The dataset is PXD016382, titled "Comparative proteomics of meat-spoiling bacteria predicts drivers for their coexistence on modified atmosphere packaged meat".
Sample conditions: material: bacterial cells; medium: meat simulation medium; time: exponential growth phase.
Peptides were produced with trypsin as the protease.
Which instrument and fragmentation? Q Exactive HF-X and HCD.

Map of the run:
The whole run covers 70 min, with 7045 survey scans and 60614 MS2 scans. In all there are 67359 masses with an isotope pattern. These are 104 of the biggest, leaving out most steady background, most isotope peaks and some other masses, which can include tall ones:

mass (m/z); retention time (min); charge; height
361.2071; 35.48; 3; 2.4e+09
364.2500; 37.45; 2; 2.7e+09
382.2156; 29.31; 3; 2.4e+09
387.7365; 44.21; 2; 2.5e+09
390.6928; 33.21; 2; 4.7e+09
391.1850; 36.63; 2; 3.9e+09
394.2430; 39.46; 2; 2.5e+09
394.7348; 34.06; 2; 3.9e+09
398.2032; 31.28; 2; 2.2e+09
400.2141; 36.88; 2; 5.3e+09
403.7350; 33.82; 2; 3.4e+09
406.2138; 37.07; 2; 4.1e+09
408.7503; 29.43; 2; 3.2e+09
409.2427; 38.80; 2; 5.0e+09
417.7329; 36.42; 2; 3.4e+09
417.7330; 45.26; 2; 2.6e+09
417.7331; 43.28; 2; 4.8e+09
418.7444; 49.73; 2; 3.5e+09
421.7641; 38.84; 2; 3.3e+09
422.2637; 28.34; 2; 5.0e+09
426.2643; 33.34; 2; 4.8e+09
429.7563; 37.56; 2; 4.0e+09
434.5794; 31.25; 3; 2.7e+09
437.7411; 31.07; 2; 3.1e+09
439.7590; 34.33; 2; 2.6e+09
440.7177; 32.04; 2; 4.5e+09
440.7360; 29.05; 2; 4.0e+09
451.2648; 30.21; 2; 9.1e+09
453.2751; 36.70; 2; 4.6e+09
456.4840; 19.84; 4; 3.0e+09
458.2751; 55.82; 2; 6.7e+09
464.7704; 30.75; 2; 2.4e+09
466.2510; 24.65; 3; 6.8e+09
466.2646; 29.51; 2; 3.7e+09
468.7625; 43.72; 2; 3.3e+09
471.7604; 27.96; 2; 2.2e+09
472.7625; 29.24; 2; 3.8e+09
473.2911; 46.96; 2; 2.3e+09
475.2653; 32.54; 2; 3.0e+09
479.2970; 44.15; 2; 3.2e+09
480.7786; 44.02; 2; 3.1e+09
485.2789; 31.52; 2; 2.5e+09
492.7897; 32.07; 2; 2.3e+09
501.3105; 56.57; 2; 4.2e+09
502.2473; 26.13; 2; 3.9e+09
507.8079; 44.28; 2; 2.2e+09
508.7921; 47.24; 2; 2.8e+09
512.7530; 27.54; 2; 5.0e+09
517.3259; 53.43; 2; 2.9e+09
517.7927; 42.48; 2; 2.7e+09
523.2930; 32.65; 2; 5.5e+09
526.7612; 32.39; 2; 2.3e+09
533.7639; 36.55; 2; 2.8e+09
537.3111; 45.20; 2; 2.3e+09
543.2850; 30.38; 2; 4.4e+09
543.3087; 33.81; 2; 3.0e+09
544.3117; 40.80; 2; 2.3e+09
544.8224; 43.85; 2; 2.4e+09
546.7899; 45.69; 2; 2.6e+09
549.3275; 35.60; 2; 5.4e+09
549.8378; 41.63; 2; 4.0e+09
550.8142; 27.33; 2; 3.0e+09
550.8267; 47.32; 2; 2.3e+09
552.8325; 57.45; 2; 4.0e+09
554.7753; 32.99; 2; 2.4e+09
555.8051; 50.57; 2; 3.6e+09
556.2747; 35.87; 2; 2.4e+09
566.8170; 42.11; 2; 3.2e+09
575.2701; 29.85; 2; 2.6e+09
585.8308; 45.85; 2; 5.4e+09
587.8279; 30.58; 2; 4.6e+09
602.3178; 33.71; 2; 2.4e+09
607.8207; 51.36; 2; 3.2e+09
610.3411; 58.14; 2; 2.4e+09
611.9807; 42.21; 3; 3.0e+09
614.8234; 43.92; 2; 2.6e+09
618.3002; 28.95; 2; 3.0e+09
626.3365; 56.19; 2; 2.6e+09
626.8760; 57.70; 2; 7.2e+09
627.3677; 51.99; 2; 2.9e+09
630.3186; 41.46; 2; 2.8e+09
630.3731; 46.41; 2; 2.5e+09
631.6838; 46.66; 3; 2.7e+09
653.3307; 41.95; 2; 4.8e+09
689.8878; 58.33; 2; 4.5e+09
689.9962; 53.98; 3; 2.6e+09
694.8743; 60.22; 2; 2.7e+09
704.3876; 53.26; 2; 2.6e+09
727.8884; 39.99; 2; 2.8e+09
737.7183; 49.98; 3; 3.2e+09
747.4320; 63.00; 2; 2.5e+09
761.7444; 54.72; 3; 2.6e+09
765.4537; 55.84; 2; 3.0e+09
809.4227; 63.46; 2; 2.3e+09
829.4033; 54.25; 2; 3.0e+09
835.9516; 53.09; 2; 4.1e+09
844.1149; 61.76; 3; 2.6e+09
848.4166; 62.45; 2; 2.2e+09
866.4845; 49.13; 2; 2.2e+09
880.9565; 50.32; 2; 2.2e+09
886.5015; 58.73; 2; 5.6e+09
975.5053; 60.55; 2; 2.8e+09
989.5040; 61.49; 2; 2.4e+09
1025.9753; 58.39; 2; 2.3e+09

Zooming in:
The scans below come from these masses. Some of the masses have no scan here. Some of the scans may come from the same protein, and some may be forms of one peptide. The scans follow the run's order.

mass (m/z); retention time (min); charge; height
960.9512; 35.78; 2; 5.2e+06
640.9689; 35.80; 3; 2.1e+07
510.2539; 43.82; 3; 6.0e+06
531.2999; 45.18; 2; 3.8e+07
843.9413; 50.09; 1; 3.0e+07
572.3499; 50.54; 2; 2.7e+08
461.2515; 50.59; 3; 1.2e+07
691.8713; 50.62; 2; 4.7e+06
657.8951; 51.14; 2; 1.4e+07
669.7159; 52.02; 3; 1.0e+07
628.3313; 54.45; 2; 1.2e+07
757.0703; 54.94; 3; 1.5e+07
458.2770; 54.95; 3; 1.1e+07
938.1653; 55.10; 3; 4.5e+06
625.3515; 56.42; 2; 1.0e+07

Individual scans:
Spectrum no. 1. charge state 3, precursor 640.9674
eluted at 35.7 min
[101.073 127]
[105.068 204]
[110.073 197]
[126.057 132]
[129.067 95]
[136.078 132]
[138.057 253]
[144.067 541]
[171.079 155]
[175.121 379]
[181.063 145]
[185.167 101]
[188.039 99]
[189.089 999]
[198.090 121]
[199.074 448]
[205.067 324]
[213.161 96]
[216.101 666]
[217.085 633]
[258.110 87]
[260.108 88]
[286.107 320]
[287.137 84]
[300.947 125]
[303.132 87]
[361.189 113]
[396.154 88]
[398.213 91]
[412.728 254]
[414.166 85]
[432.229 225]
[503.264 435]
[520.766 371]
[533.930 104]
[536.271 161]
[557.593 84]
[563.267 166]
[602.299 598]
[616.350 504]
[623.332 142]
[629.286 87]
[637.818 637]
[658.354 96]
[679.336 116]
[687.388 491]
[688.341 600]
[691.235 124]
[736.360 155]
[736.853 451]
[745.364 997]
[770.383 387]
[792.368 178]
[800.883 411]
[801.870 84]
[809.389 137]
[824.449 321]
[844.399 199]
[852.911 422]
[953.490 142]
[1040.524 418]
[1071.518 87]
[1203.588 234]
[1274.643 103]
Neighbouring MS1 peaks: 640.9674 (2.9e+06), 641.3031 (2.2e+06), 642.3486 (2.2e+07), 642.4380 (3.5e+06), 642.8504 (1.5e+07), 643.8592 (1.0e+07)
Interpreted peaks:
y1: 175.121
y3: 361.189
y4: 432.229
y5: 503.264
y6: 616.350
y7: 687.388
y8: 824.449
y8 2+: 412.728
y9: 953.490
y10: 1040.524
y10 2+: 520.766
y11: 1203.588
y11 2+: 602.299
y12 2+: 637.818
y13 2+: 688.341
y14 2+: 745.364
y15 2+: 809.389
y16 2+: 852.911
b2: 217.085
y13-H2O 2+: 679.336
y14-H2O 2+: 736.360
y14-NH3 2+: 736.853
y15-NH3 2+: 800.883
y16-NH3 2+: 844.399
b2-H2O: 199.074
b3-H2O: 286.107
b4-H2O: 414.166
a2: 189.089
int SQ-H2O: 198.090
int SQ: 216.101
int AAD: 258.110
int NTA: 287.137
Q immonium: 101.073
H immonium: 110.073
Y immonium: 136.078
Best candidate: DTSQNTAYSEHALAAADR
Confidence in the match: 0.99

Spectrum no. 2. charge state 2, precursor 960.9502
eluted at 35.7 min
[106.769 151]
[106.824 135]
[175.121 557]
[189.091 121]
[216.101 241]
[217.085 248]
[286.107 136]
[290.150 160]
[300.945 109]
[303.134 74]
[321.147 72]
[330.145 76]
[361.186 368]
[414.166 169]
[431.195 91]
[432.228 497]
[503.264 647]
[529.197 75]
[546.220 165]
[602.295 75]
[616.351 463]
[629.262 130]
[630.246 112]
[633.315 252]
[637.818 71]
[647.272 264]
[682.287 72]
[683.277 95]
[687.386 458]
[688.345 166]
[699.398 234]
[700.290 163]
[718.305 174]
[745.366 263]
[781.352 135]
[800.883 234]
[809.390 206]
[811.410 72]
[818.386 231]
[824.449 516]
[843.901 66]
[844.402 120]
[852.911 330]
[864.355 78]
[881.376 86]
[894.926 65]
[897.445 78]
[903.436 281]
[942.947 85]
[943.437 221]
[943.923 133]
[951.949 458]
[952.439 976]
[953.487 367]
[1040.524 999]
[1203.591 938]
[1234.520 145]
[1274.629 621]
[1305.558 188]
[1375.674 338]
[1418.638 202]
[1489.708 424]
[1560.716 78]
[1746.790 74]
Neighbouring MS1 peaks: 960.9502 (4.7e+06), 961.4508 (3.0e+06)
Same neutral mass as scan 1, in a different charge state and at about the same time. Shared peaks include scan 1's y10, y11, y11 2+, y12 2+, y13 2+, y14 2+, y15 2+ and y16 2+.
Interpreted peaks:
y1: 175.121
y2: 290.150
y3: 361.186
y4: 432.228
y5: 503.264
y6: 616.351
y7: 687.386
y8: 824.449
y9: 953.487
y10: 1040.524
y11: 1203.591
y11 2+: 602.295
y12: 1274.629
y12 2+: 637.818
y13: 1375.674
y13 2+: 688.345
y14: 1489.708
y14 2+: 745.366
y15 2+: 809.390
y16 2+: 852.911
y17 2+: 903.436
b2: 217.085
b5: 546.220
b6: 647.272
b7: 718.305
b8: 881.376
b11: 1234.520
b12: 1305.558
b13: 1418.638
b15: 1560.716
b17: 1746.790
y15-NH3 2+: 800.883
y16-H2O 2+: 843.901
y16-NH3 2+: 844.402
y17-NH3 2+: 894.926
b3-H2O: 286.107
b4-H2O: 414.166
b5-NH3: 529.197
b6-H2O: 629.262
b6-NH3: 630.246
b7-H2O: 700.290
b8-NH3: 864.355
a2: 189.091
parent-H2O 2+: 951.949
parent-NH3 2+: 952.439
int SQ: 216.101
int SQN: 330.145
int TSQN: 431.195
Best candidate: DTSQNTAYSEHALAAADR
Confidence in the match: 0.99

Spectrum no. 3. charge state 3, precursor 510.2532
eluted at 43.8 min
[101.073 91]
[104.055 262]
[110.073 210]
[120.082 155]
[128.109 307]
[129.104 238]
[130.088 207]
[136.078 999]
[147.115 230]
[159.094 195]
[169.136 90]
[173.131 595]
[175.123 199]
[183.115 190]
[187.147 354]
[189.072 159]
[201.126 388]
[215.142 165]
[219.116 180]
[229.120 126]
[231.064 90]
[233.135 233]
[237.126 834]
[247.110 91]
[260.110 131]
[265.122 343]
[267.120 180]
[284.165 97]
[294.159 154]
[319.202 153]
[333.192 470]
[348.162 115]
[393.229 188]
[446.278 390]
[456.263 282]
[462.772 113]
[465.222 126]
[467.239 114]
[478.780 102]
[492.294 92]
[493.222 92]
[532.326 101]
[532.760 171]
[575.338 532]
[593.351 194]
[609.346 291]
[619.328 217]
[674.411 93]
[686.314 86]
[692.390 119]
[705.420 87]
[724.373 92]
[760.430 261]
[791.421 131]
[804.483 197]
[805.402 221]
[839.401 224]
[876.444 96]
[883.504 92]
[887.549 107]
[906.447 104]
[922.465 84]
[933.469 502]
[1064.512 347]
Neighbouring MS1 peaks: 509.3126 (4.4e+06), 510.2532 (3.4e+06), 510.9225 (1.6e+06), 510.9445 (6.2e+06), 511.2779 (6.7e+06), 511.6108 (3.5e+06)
Interpreted peaks:
y1: 147.115
y3: 319.202
y4: 456.263
y5: 619.328
y7: 876.444
y8: 933.469
y8 2+: 467.239
y9: 1064.512
y9 2+: 532.760
b2: 201.126
y1-H2O: 129.104
y1-NH3: 130.088
b2-H2O: 183.115
b3-H2O: 284.165
a2: 173.131
int MGA: 260.110
M immonium: 104.055
H immonium: 110.073
Y immonium: 136.078
W immonium: 159.094
Best candidate: VTTYMGAWYHATK
Confidence in the match: 0.99

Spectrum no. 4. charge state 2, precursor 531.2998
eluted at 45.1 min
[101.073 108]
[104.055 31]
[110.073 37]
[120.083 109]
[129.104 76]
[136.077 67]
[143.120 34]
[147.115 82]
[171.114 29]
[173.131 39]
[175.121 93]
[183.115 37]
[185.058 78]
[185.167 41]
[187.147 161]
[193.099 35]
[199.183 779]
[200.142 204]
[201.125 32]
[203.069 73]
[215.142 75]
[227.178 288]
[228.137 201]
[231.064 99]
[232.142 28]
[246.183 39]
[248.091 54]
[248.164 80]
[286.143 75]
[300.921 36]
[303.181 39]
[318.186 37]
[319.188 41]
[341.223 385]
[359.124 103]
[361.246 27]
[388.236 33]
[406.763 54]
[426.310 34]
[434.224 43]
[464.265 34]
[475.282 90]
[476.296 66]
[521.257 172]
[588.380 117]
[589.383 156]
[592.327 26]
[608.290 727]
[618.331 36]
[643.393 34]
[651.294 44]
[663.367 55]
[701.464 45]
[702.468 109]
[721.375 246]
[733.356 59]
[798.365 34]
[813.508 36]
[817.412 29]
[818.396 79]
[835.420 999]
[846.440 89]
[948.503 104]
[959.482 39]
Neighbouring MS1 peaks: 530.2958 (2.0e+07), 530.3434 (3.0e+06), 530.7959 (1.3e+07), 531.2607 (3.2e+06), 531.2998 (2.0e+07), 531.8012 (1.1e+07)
Interpreted peaks:
y1: 175.121
y2: 232.142
y3: 303.181
y4: 434.224
y5: 521.257
y6: 608.290
y7: 721.375
y8: 835.420
y9: 948.503
b2: 227.178
b3: 341.223
y8-H2O: 817.412
y8-NH3: 818.396
a2: 199.183
int IS-CO: 173.131
int IS-H2O: 183.115
int IN-CO: 200.142
int IS: 201.125
int IN: 228.137
M immonium: 104.055
Best candidate: IINISSMAGR
Confidence in the match: 0.99
Probable second peptide in the scan: HEQNAAFMAQAFAR (3+), giving y4 464.265, y5 592.327, b6 651.294, y6 663.367, b7 798.365

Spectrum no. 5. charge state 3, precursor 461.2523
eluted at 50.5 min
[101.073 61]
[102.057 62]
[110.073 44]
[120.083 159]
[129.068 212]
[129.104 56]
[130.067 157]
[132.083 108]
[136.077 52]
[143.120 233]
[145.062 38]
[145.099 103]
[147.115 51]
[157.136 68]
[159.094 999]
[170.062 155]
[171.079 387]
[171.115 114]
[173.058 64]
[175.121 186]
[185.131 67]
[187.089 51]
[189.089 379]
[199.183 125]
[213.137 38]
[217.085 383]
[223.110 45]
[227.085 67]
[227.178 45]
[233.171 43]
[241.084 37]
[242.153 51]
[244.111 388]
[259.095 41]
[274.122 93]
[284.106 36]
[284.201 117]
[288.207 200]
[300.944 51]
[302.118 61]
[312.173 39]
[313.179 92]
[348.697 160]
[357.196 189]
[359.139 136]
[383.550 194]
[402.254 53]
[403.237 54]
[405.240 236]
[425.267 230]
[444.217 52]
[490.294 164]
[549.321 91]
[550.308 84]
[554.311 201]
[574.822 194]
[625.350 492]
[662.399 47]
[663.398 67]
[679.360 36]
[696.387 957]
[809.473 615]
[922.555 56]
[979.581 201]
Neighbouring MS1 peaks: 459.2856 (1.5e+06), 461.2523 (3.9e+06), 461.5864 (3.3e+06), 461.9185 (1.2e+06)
Interpreted peaks:
y1: 175.121
y2: 288.207
y3: 425.267
y3 2+: 213.137
y4: 554.311
y5: 625.350
y5 2+: 313.179
y6: 696.387
y6 2+: 348.697
y7: 809.473
y7 2+: 405.240
y8: 922.555
y9: 979.581
y9 2+: 490.294
b2: 217.085
y6-NH3: 679.360
y10-NH3 2+: 574.822
a2: 189.089
int GI-CO: 143.120
int IA-CO: 157.136
int GI: 171.115
int IA: 185.131
int II-CO: 199.183
int II: 227.178
int WG: 244.111
int DW-CO: 274.122
int GII: 284.201
int DW: 302.118
int WGI: 357.196
int DWG: 359.139
E immonium: 102.057
H immonium: 110.073
W immonium: 159.094
Best candidate: TDWGIIAAEHLR
Confidence in the match: 0.99

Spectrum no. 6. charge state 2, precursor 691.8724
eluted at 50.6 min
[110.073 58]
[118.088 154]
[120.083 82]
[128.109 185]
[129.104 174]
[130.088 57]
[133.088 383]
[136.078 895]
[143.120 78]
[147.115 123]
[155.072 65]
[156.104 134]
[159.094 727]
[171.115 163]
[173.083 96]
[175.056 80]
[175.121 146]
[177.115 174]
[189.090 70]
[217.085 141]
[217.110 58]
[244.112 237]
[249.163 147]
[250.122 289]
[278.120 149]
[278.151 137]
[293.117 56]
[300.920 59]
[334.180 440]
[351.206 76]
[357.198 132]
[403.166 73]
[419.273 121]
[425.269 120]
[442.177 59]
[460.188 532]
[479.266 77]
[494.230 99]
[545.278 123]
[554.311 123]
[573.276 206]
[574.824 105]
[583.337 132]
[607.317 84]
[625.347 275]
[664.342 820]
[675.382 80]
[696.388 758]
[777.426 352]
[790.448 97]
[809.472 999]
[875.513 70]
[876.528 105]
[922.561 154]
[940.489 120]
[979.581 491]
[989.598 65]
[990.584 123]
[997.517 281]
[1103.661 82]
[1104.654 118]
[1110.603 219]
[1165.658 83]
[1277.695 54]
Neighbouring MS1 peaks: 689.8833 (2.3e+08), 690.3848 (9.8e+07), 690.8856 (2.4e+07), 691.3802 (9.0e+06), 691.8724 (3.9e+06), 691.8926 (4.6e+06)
Interpreted peaks:
y1: 175.121
y3: 425.269
y4: 554.311
y5: 625.347
y6: 696.388
y7: 809.472
y8: 922.561
y9: 979.581
y10: 1165.658
y10 2+: 583.337
b2: 217.085
b3: 403.166
b4: 460.188
b5: 573.276
y10-NH3 2+: 574.824
b4-H2O: 442.177
a2: 189.090
a5: 545.278
int GI-CO: 143.120
int GI: 171.115
int WG: 244.112
int WGI: 357.198
H immonium: 110.073
W immonium: 159.094
Best candidate: TDWGIIAAEHLR as its M+1 isotope
Confidence in the match: 0.99

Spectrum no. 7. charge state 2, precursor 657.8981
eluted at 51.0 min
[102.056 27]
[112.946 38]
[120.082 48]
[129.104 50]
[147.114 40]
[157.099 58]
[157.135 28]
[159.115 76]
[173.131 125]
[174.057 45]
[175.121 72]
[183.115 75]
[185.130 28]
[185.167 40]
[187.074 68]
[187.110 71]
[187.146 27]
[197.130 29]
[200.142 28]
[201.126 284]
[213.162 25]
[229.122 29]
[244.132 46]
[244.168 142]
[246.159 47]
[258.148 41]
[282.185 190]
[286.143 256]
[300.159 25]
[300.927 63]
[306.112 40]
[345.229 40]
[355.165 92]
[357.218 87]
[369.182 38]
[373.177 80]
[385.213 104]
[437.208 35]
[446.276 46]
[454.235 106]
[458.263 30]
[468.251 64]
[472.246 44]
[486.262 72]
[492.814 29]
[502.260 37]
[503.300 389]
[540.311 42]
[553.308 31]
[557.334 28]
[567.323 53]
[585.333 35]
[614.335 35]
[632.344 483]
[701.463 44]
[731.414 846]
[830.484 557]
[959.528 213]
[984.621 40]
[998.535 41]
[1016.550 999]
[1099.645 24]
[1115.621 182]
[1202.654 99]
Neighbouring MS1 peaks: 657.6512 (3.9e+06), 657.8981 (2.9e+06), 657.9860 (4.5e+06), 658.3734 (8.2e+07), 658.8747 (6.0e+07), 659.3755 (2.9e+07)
Interpreted peaks:
y1: 147.114
y7: 701.463
y10: 984.621
y10 2+: 492.814
y11: 1099.645
y1-H2O: 129.104
b2-H2O: 197.130
a2: 187.146
Best candidate: LTDPSVIAGTIVK as its M+1 isotope
Confidence in the match: 0.50

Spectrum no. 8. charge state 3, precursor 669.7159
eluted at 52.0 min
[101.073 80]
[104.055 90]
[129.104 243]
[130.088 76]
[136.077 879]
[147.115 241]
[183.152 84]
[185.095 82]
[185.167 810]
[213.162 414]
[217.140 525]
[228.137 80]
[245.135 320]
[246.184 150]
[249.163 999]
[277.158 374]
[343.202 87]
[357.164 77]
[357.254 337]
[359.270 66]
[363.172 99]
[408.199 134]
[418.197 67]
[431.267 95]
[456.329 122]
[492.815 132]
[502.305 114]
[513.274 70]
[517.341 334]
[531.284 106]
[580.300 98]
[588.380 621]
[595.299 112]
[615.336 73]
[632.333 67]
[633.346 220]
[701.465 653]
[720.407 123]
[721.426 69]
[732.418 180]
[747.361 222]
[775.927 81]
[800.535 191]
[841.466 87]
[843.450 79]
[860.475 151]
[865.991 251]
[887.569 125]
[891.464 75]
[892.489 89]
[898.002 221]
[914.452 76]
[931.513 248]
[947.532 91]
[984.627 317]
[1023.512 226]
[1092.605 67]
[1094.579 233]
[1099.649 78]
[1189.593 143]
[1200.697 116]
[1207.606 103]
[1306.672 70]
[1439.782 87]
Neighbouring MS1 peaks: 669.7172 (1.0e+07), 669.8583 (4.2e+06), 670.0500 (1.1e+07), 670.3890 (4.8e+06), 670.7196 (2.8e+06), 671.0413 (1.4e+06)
Interpreted peaks:
y1: 147.115
y2: 246.184
y3: 359.270
y5: 517.341
y6: 588.380
y7: 701.465
y8: 800.535
y9: 887.569
y10: 984.627
y10 2+: 492.815
y11: 1099.649
y12: 1200.697
y17 2+: 865.991
y18 2+: 947.532
b2: 277.158
b9: 1023.512
b11: 1207.606
b12: 1306.672
y1-H2O: 129.104
y1-NH3: 130.088
b8-NH3: 891.464
b11-H2O: 1189.593
b11-H2O 2+: 595.299
a2: 249.163
int PS: 185.095
int VI-CO: 185.167
int VI: 213.162
int IAGT: 343.202
int SSDK: 418.197
Y immonium: 136.077
Best candidate: LYSSDKLTDPSVIAGTIVK
Confidence in the match: 0.99

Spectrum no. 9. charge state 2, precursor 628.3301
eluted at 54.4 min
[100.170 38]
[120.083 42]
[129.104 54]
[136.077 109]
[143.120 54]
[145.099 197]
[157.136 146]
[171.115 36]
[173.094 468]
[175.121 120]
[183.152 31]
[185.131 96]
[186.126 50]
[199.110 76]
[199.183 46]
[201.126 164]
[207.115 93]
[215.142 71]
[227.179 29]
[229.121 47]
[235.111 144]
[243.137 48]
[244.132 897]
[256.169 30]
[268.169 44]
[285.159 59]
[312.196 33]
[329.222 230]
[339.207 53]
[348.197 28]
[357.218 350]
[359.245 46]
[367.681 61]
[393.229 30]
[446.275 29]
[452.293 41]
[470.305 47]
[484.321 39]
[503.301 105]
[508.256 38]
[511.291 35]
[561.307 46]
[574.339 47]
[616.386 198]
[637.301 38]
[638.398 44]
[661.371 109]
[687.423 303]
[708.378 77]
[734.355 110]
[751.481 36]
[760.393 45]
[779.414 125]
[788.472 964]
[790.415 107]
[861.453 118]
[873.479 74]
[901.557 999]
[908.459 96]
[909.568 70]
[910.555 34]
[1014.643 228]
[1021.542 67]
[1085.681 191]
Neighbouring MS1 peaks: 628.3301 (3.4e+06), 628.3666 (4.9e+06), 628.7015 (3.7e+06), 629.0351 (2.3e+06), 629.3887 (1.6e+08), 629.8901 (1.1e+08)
Interpreted peaks:
y1: 175.121
y3: 359.245
y5: 561.307
y6: 708.378
y7: 779.414
y8: 908.459
y9: 1021.542
b2: 235.111
b3: 348.197
a2: 207.115
F immonium: 120.083
Y immonium: 136.077
Best candidate: YALEAFSDALR
Confidence in the match: 0.90
Probable second peptide in the scan: KLEIPGITGLAESSQLAR (3+), giving b4 484.321, y5 574.339, b6 638.398, y6 661.371, b7 751.481, y7 790.415, y8 861.453

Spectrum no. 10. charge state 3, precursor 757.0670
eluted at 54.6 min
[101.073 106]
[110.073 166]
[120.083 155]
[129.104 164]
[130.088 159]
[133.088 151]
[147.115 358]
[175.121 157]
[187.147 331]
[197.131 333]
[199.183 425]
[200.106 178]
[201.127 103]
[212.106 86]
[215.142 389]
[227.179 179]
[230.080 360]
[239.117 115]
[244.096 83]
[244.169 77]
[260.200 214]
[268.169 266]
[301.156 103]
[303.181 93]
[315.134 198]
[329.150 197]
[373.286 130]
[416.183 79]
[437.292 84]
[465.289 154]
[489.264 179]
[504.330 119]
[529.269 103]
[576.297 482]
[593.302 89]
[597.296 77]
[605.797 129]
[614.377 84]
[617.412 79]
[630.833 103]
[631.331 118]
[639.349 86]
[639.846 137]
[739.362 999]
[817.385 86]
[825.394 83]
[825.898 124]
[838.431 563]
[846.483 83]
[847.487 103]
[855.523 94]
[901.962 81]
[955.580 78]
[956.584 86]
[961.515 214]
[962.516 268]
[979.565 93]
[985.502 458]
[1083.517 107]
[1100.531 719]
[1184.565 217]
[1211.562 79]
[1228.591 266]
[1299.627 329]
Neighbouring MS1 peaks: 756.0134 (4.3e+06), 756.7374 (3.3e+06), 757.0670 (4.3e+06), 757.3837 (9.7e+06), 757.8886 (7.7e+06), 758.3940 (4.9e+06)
Interpreted peaks: none
Best candidate: no peptide assigned

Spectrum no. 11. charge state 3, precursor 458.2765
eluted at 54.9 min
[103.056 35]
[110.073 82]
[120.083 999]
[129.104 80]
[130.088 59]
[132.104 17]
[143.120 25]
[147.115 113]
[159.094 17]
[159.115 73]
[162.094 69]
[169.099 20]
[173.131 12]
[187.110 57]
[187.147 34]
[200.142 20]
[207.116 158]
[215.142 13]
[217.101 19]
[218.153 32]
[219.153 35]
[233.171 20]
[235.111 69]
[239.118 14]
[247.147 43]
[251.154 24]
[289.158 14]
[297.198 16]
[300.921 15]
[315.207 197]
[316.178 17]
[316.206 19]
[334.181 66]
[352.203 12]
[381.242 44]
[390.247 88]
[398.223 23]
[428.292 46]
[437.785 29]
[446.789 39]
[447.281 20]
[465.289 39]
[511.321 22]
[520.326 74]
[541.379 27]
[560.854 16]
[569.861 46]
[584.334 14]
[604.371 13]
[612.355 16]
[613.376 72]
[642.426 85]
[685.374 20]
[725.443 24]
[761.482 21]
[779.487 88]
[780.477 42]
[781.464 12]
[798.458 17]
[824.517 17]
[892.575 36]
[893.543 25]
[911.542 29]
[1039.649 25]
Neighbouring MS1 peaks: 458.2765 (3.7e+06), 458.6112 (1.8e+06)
Interpreted peaks:
y1: 147.115
y2: 218.153
y3: 315.207
y4: 428.292
y5: 541.379
y6: 642.426
y7: 779.487
y7 2+: 390.247
y8: 892.575
y8 2+: 446.789
y9: 1039.649
y9 2+: 520.326
y10 2+: 569.861
y11 2+: 613.376
b2: 235.111
b3: 334.181
y1-H2O: 129.104
y1-NH3: 130.088
y2-H2O: 200.142
y3-H2O: 297.198
y7-H2O: 761.482
y7-H2O 2+: 381.242
y8-H2O 2+: 437.785
y9-H2O 2+: 511.321
y10-H2O 2+: 560.854
y11-H2O 2+: 604.371
b2-H2O: 217.101
a2: 207.116
int SV-CO: 159.115
int PA: 169.099
int SV: 187.110
int TI-CO: 187.147
int TI: 215.142
int VF-CO: 219.153
int HT: 239.118
int VF: 247.147
int LH: 251.154
int LHT: 352.203
int FLH: 398.223
int LHTI: 465.289
H immonium: 110.073
F immonium: 120.083
Best candidate: FSVFLHTILPAK
Confidence in the match: 0.99

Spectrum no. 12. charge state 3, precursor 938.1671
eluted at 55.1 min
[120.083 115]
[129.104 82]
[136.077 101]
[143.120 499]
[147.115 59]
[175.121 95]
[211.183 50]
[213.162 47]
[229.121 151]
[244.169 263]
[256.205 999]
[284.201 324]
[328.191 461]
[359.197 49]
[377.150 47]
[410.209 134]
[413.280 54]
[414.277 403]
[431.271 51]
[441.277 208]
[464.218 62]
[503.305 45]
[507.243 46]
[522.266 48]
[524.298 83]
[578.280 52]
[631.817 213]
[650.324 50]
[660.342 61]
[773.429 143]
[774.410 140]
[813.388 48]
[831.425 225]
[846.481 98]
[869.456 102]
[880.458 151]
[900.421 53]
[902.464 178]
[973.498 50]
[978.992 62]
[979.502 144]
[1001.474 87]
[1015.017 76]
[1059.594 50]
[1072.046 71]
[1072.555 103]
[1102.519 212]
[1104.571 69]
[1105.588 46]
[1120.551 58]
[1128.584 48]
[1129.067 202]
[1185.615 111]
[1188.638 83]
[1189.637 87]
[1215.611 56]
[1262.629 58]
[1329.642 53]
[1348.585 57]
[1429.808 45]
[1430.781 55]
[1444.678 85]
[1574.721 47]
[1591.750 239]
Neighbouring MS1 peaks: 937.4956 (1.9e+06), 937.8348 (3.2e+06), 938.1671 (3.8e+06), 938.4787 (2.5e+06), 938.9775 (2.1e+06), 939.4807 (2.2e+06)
Interpreted peaks:
y1: 175.121
y4: 503.305
y7: 846.481
y13: 1430.781
y16 2+: 869.456
y19 2+: 1015.017
b2: 229.121
b3: 328.191
b4: 441.277
y21-NH3 2+: 1120.551
a4: 413.280
Y immonium: 136.077
Best candidate: IDVLINNAGYGSYGAIEN(+0.98)VTLEEAKR as its M+2 isotope
Confidence in the match: 0.30
Runners-up: IDVLINN(+0.98)AGYGSYGAIENVTLEEAKR as its M+2 isotope, 0.15; IDVLINNAGYGSYGAIENVTLEEAKR as its M+3 isotope, 0.10; IDVLIN(+0.98)NAGYGSYGAIENVTLEEAKR as its M+2 isotope, 0.05

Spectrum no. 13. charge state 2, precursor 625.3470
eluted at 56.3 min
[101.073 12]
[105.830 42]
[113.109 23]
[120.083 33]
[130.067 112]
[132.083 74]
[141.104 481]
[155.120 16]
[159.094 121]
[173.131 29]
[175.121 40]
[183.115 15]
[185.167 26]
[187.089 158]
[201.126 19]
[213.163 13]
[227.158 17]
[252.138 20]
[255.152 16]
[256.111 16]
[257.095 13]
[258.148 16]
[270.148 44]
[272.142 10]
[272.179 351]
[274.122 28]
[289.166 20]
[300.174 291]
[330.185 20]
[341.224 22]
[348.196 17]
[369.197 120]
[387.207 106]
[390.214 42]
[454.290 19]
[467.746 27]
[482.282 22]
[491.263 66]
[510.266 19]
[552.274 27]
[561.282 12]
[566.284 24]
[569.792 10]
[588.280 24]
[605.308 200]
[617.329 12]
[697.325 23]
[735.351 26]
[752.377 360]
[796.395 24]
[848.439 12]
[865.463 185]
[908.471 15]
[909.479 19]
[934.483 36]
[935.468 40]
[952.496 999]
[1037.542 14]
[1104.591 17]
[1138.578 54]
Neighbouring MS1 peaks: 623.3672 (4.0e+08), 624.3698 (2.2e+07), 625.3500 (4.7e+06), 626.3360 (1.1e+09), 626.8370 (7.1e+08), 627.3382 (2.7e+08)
Interpreted peaks:
y1: 175.121
y4: 566.284
y5: 697.325
y6: 796.395
y7: 909.479
y8: 1037.542
b2: 213.163
b3: 341.224
a2: 185.167
Q immonium: 101.073
Best candidate: LVQLVMPYMR
Confidence in the match: 0.90
Probable second peptide in the scan: LWSLFNTTNR (2+), giving y2 289.166, b2 300.174, b3 387.207, y3 390.214, y4 491.263, y5 605.308, y6 752.377, y7 865.463, y8 952.496, y9 1138.578

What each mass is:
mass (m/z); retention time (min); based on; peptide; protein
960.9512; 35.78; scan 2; DTSQNTAYSEHALAAADR; Oxidoreductase (A0A9Q3SV86)
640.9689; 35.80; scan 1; DTSQNTAYSEHALAAADR; Oxidoreductase (A0A9Q3SV86)
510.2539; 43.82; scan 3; VTTYMGAWYHATK; Oxidoreductase (A0A9Q3SV86)
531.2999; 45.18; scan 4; IINISSMAGR; Oxidoreductase (A0A9Q3SV86)
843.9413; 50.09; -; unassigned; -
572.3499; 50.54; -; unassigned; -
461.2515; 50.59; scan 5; TDWGIIAAEHLR; Oxidoreductase (A0A9Q3SV86)
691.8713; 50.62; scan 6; TDWGIIAAEHLR as its M+1 isotope; Oxidoreductase (A0A9Q3SV86)
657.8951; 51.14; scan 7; LTDPSVIAGTIVK as its M+1 isotope (uncertain); Oxidoreductase (A0A9Q3SV86), if the peptide is right
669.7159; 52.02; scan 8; LYSSDKLTDPSVIAGTIVK; Oxidoreductase (A0A9Q3SV86)
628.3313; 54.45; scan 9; YALEAFSDALR; Oxidoreductase (A0A9Q3SV86)
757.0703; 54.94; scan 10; unassigned; -
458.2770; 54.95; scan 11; FSVFLHTILPAK; Oxidoreductase (A0A9Q3SV86)
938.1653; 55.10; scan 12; IDVLINNAGYGSYGAIEN(+0.98)VTLEEAKR as its M+2 isotope (only a guess); Oxidoreductase (A0A9Q3SV86), if the peptide is right
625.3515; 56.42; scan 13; LVQLVMPYMR; Oxidoreductase (A0A9Q3SV86)

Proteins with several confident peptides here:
- Scans 1, 2, 3, 4, 5, 6, 8, 9, 11 and 13: 8 peptides of Oxidoreductase (C122C_1293, A0A9Q3SV86). These scans cover residues 113-122, 129-162, 182-211, 215-233 and 252-263 of its 273 residues. Scans 7 and 12 may belong here too.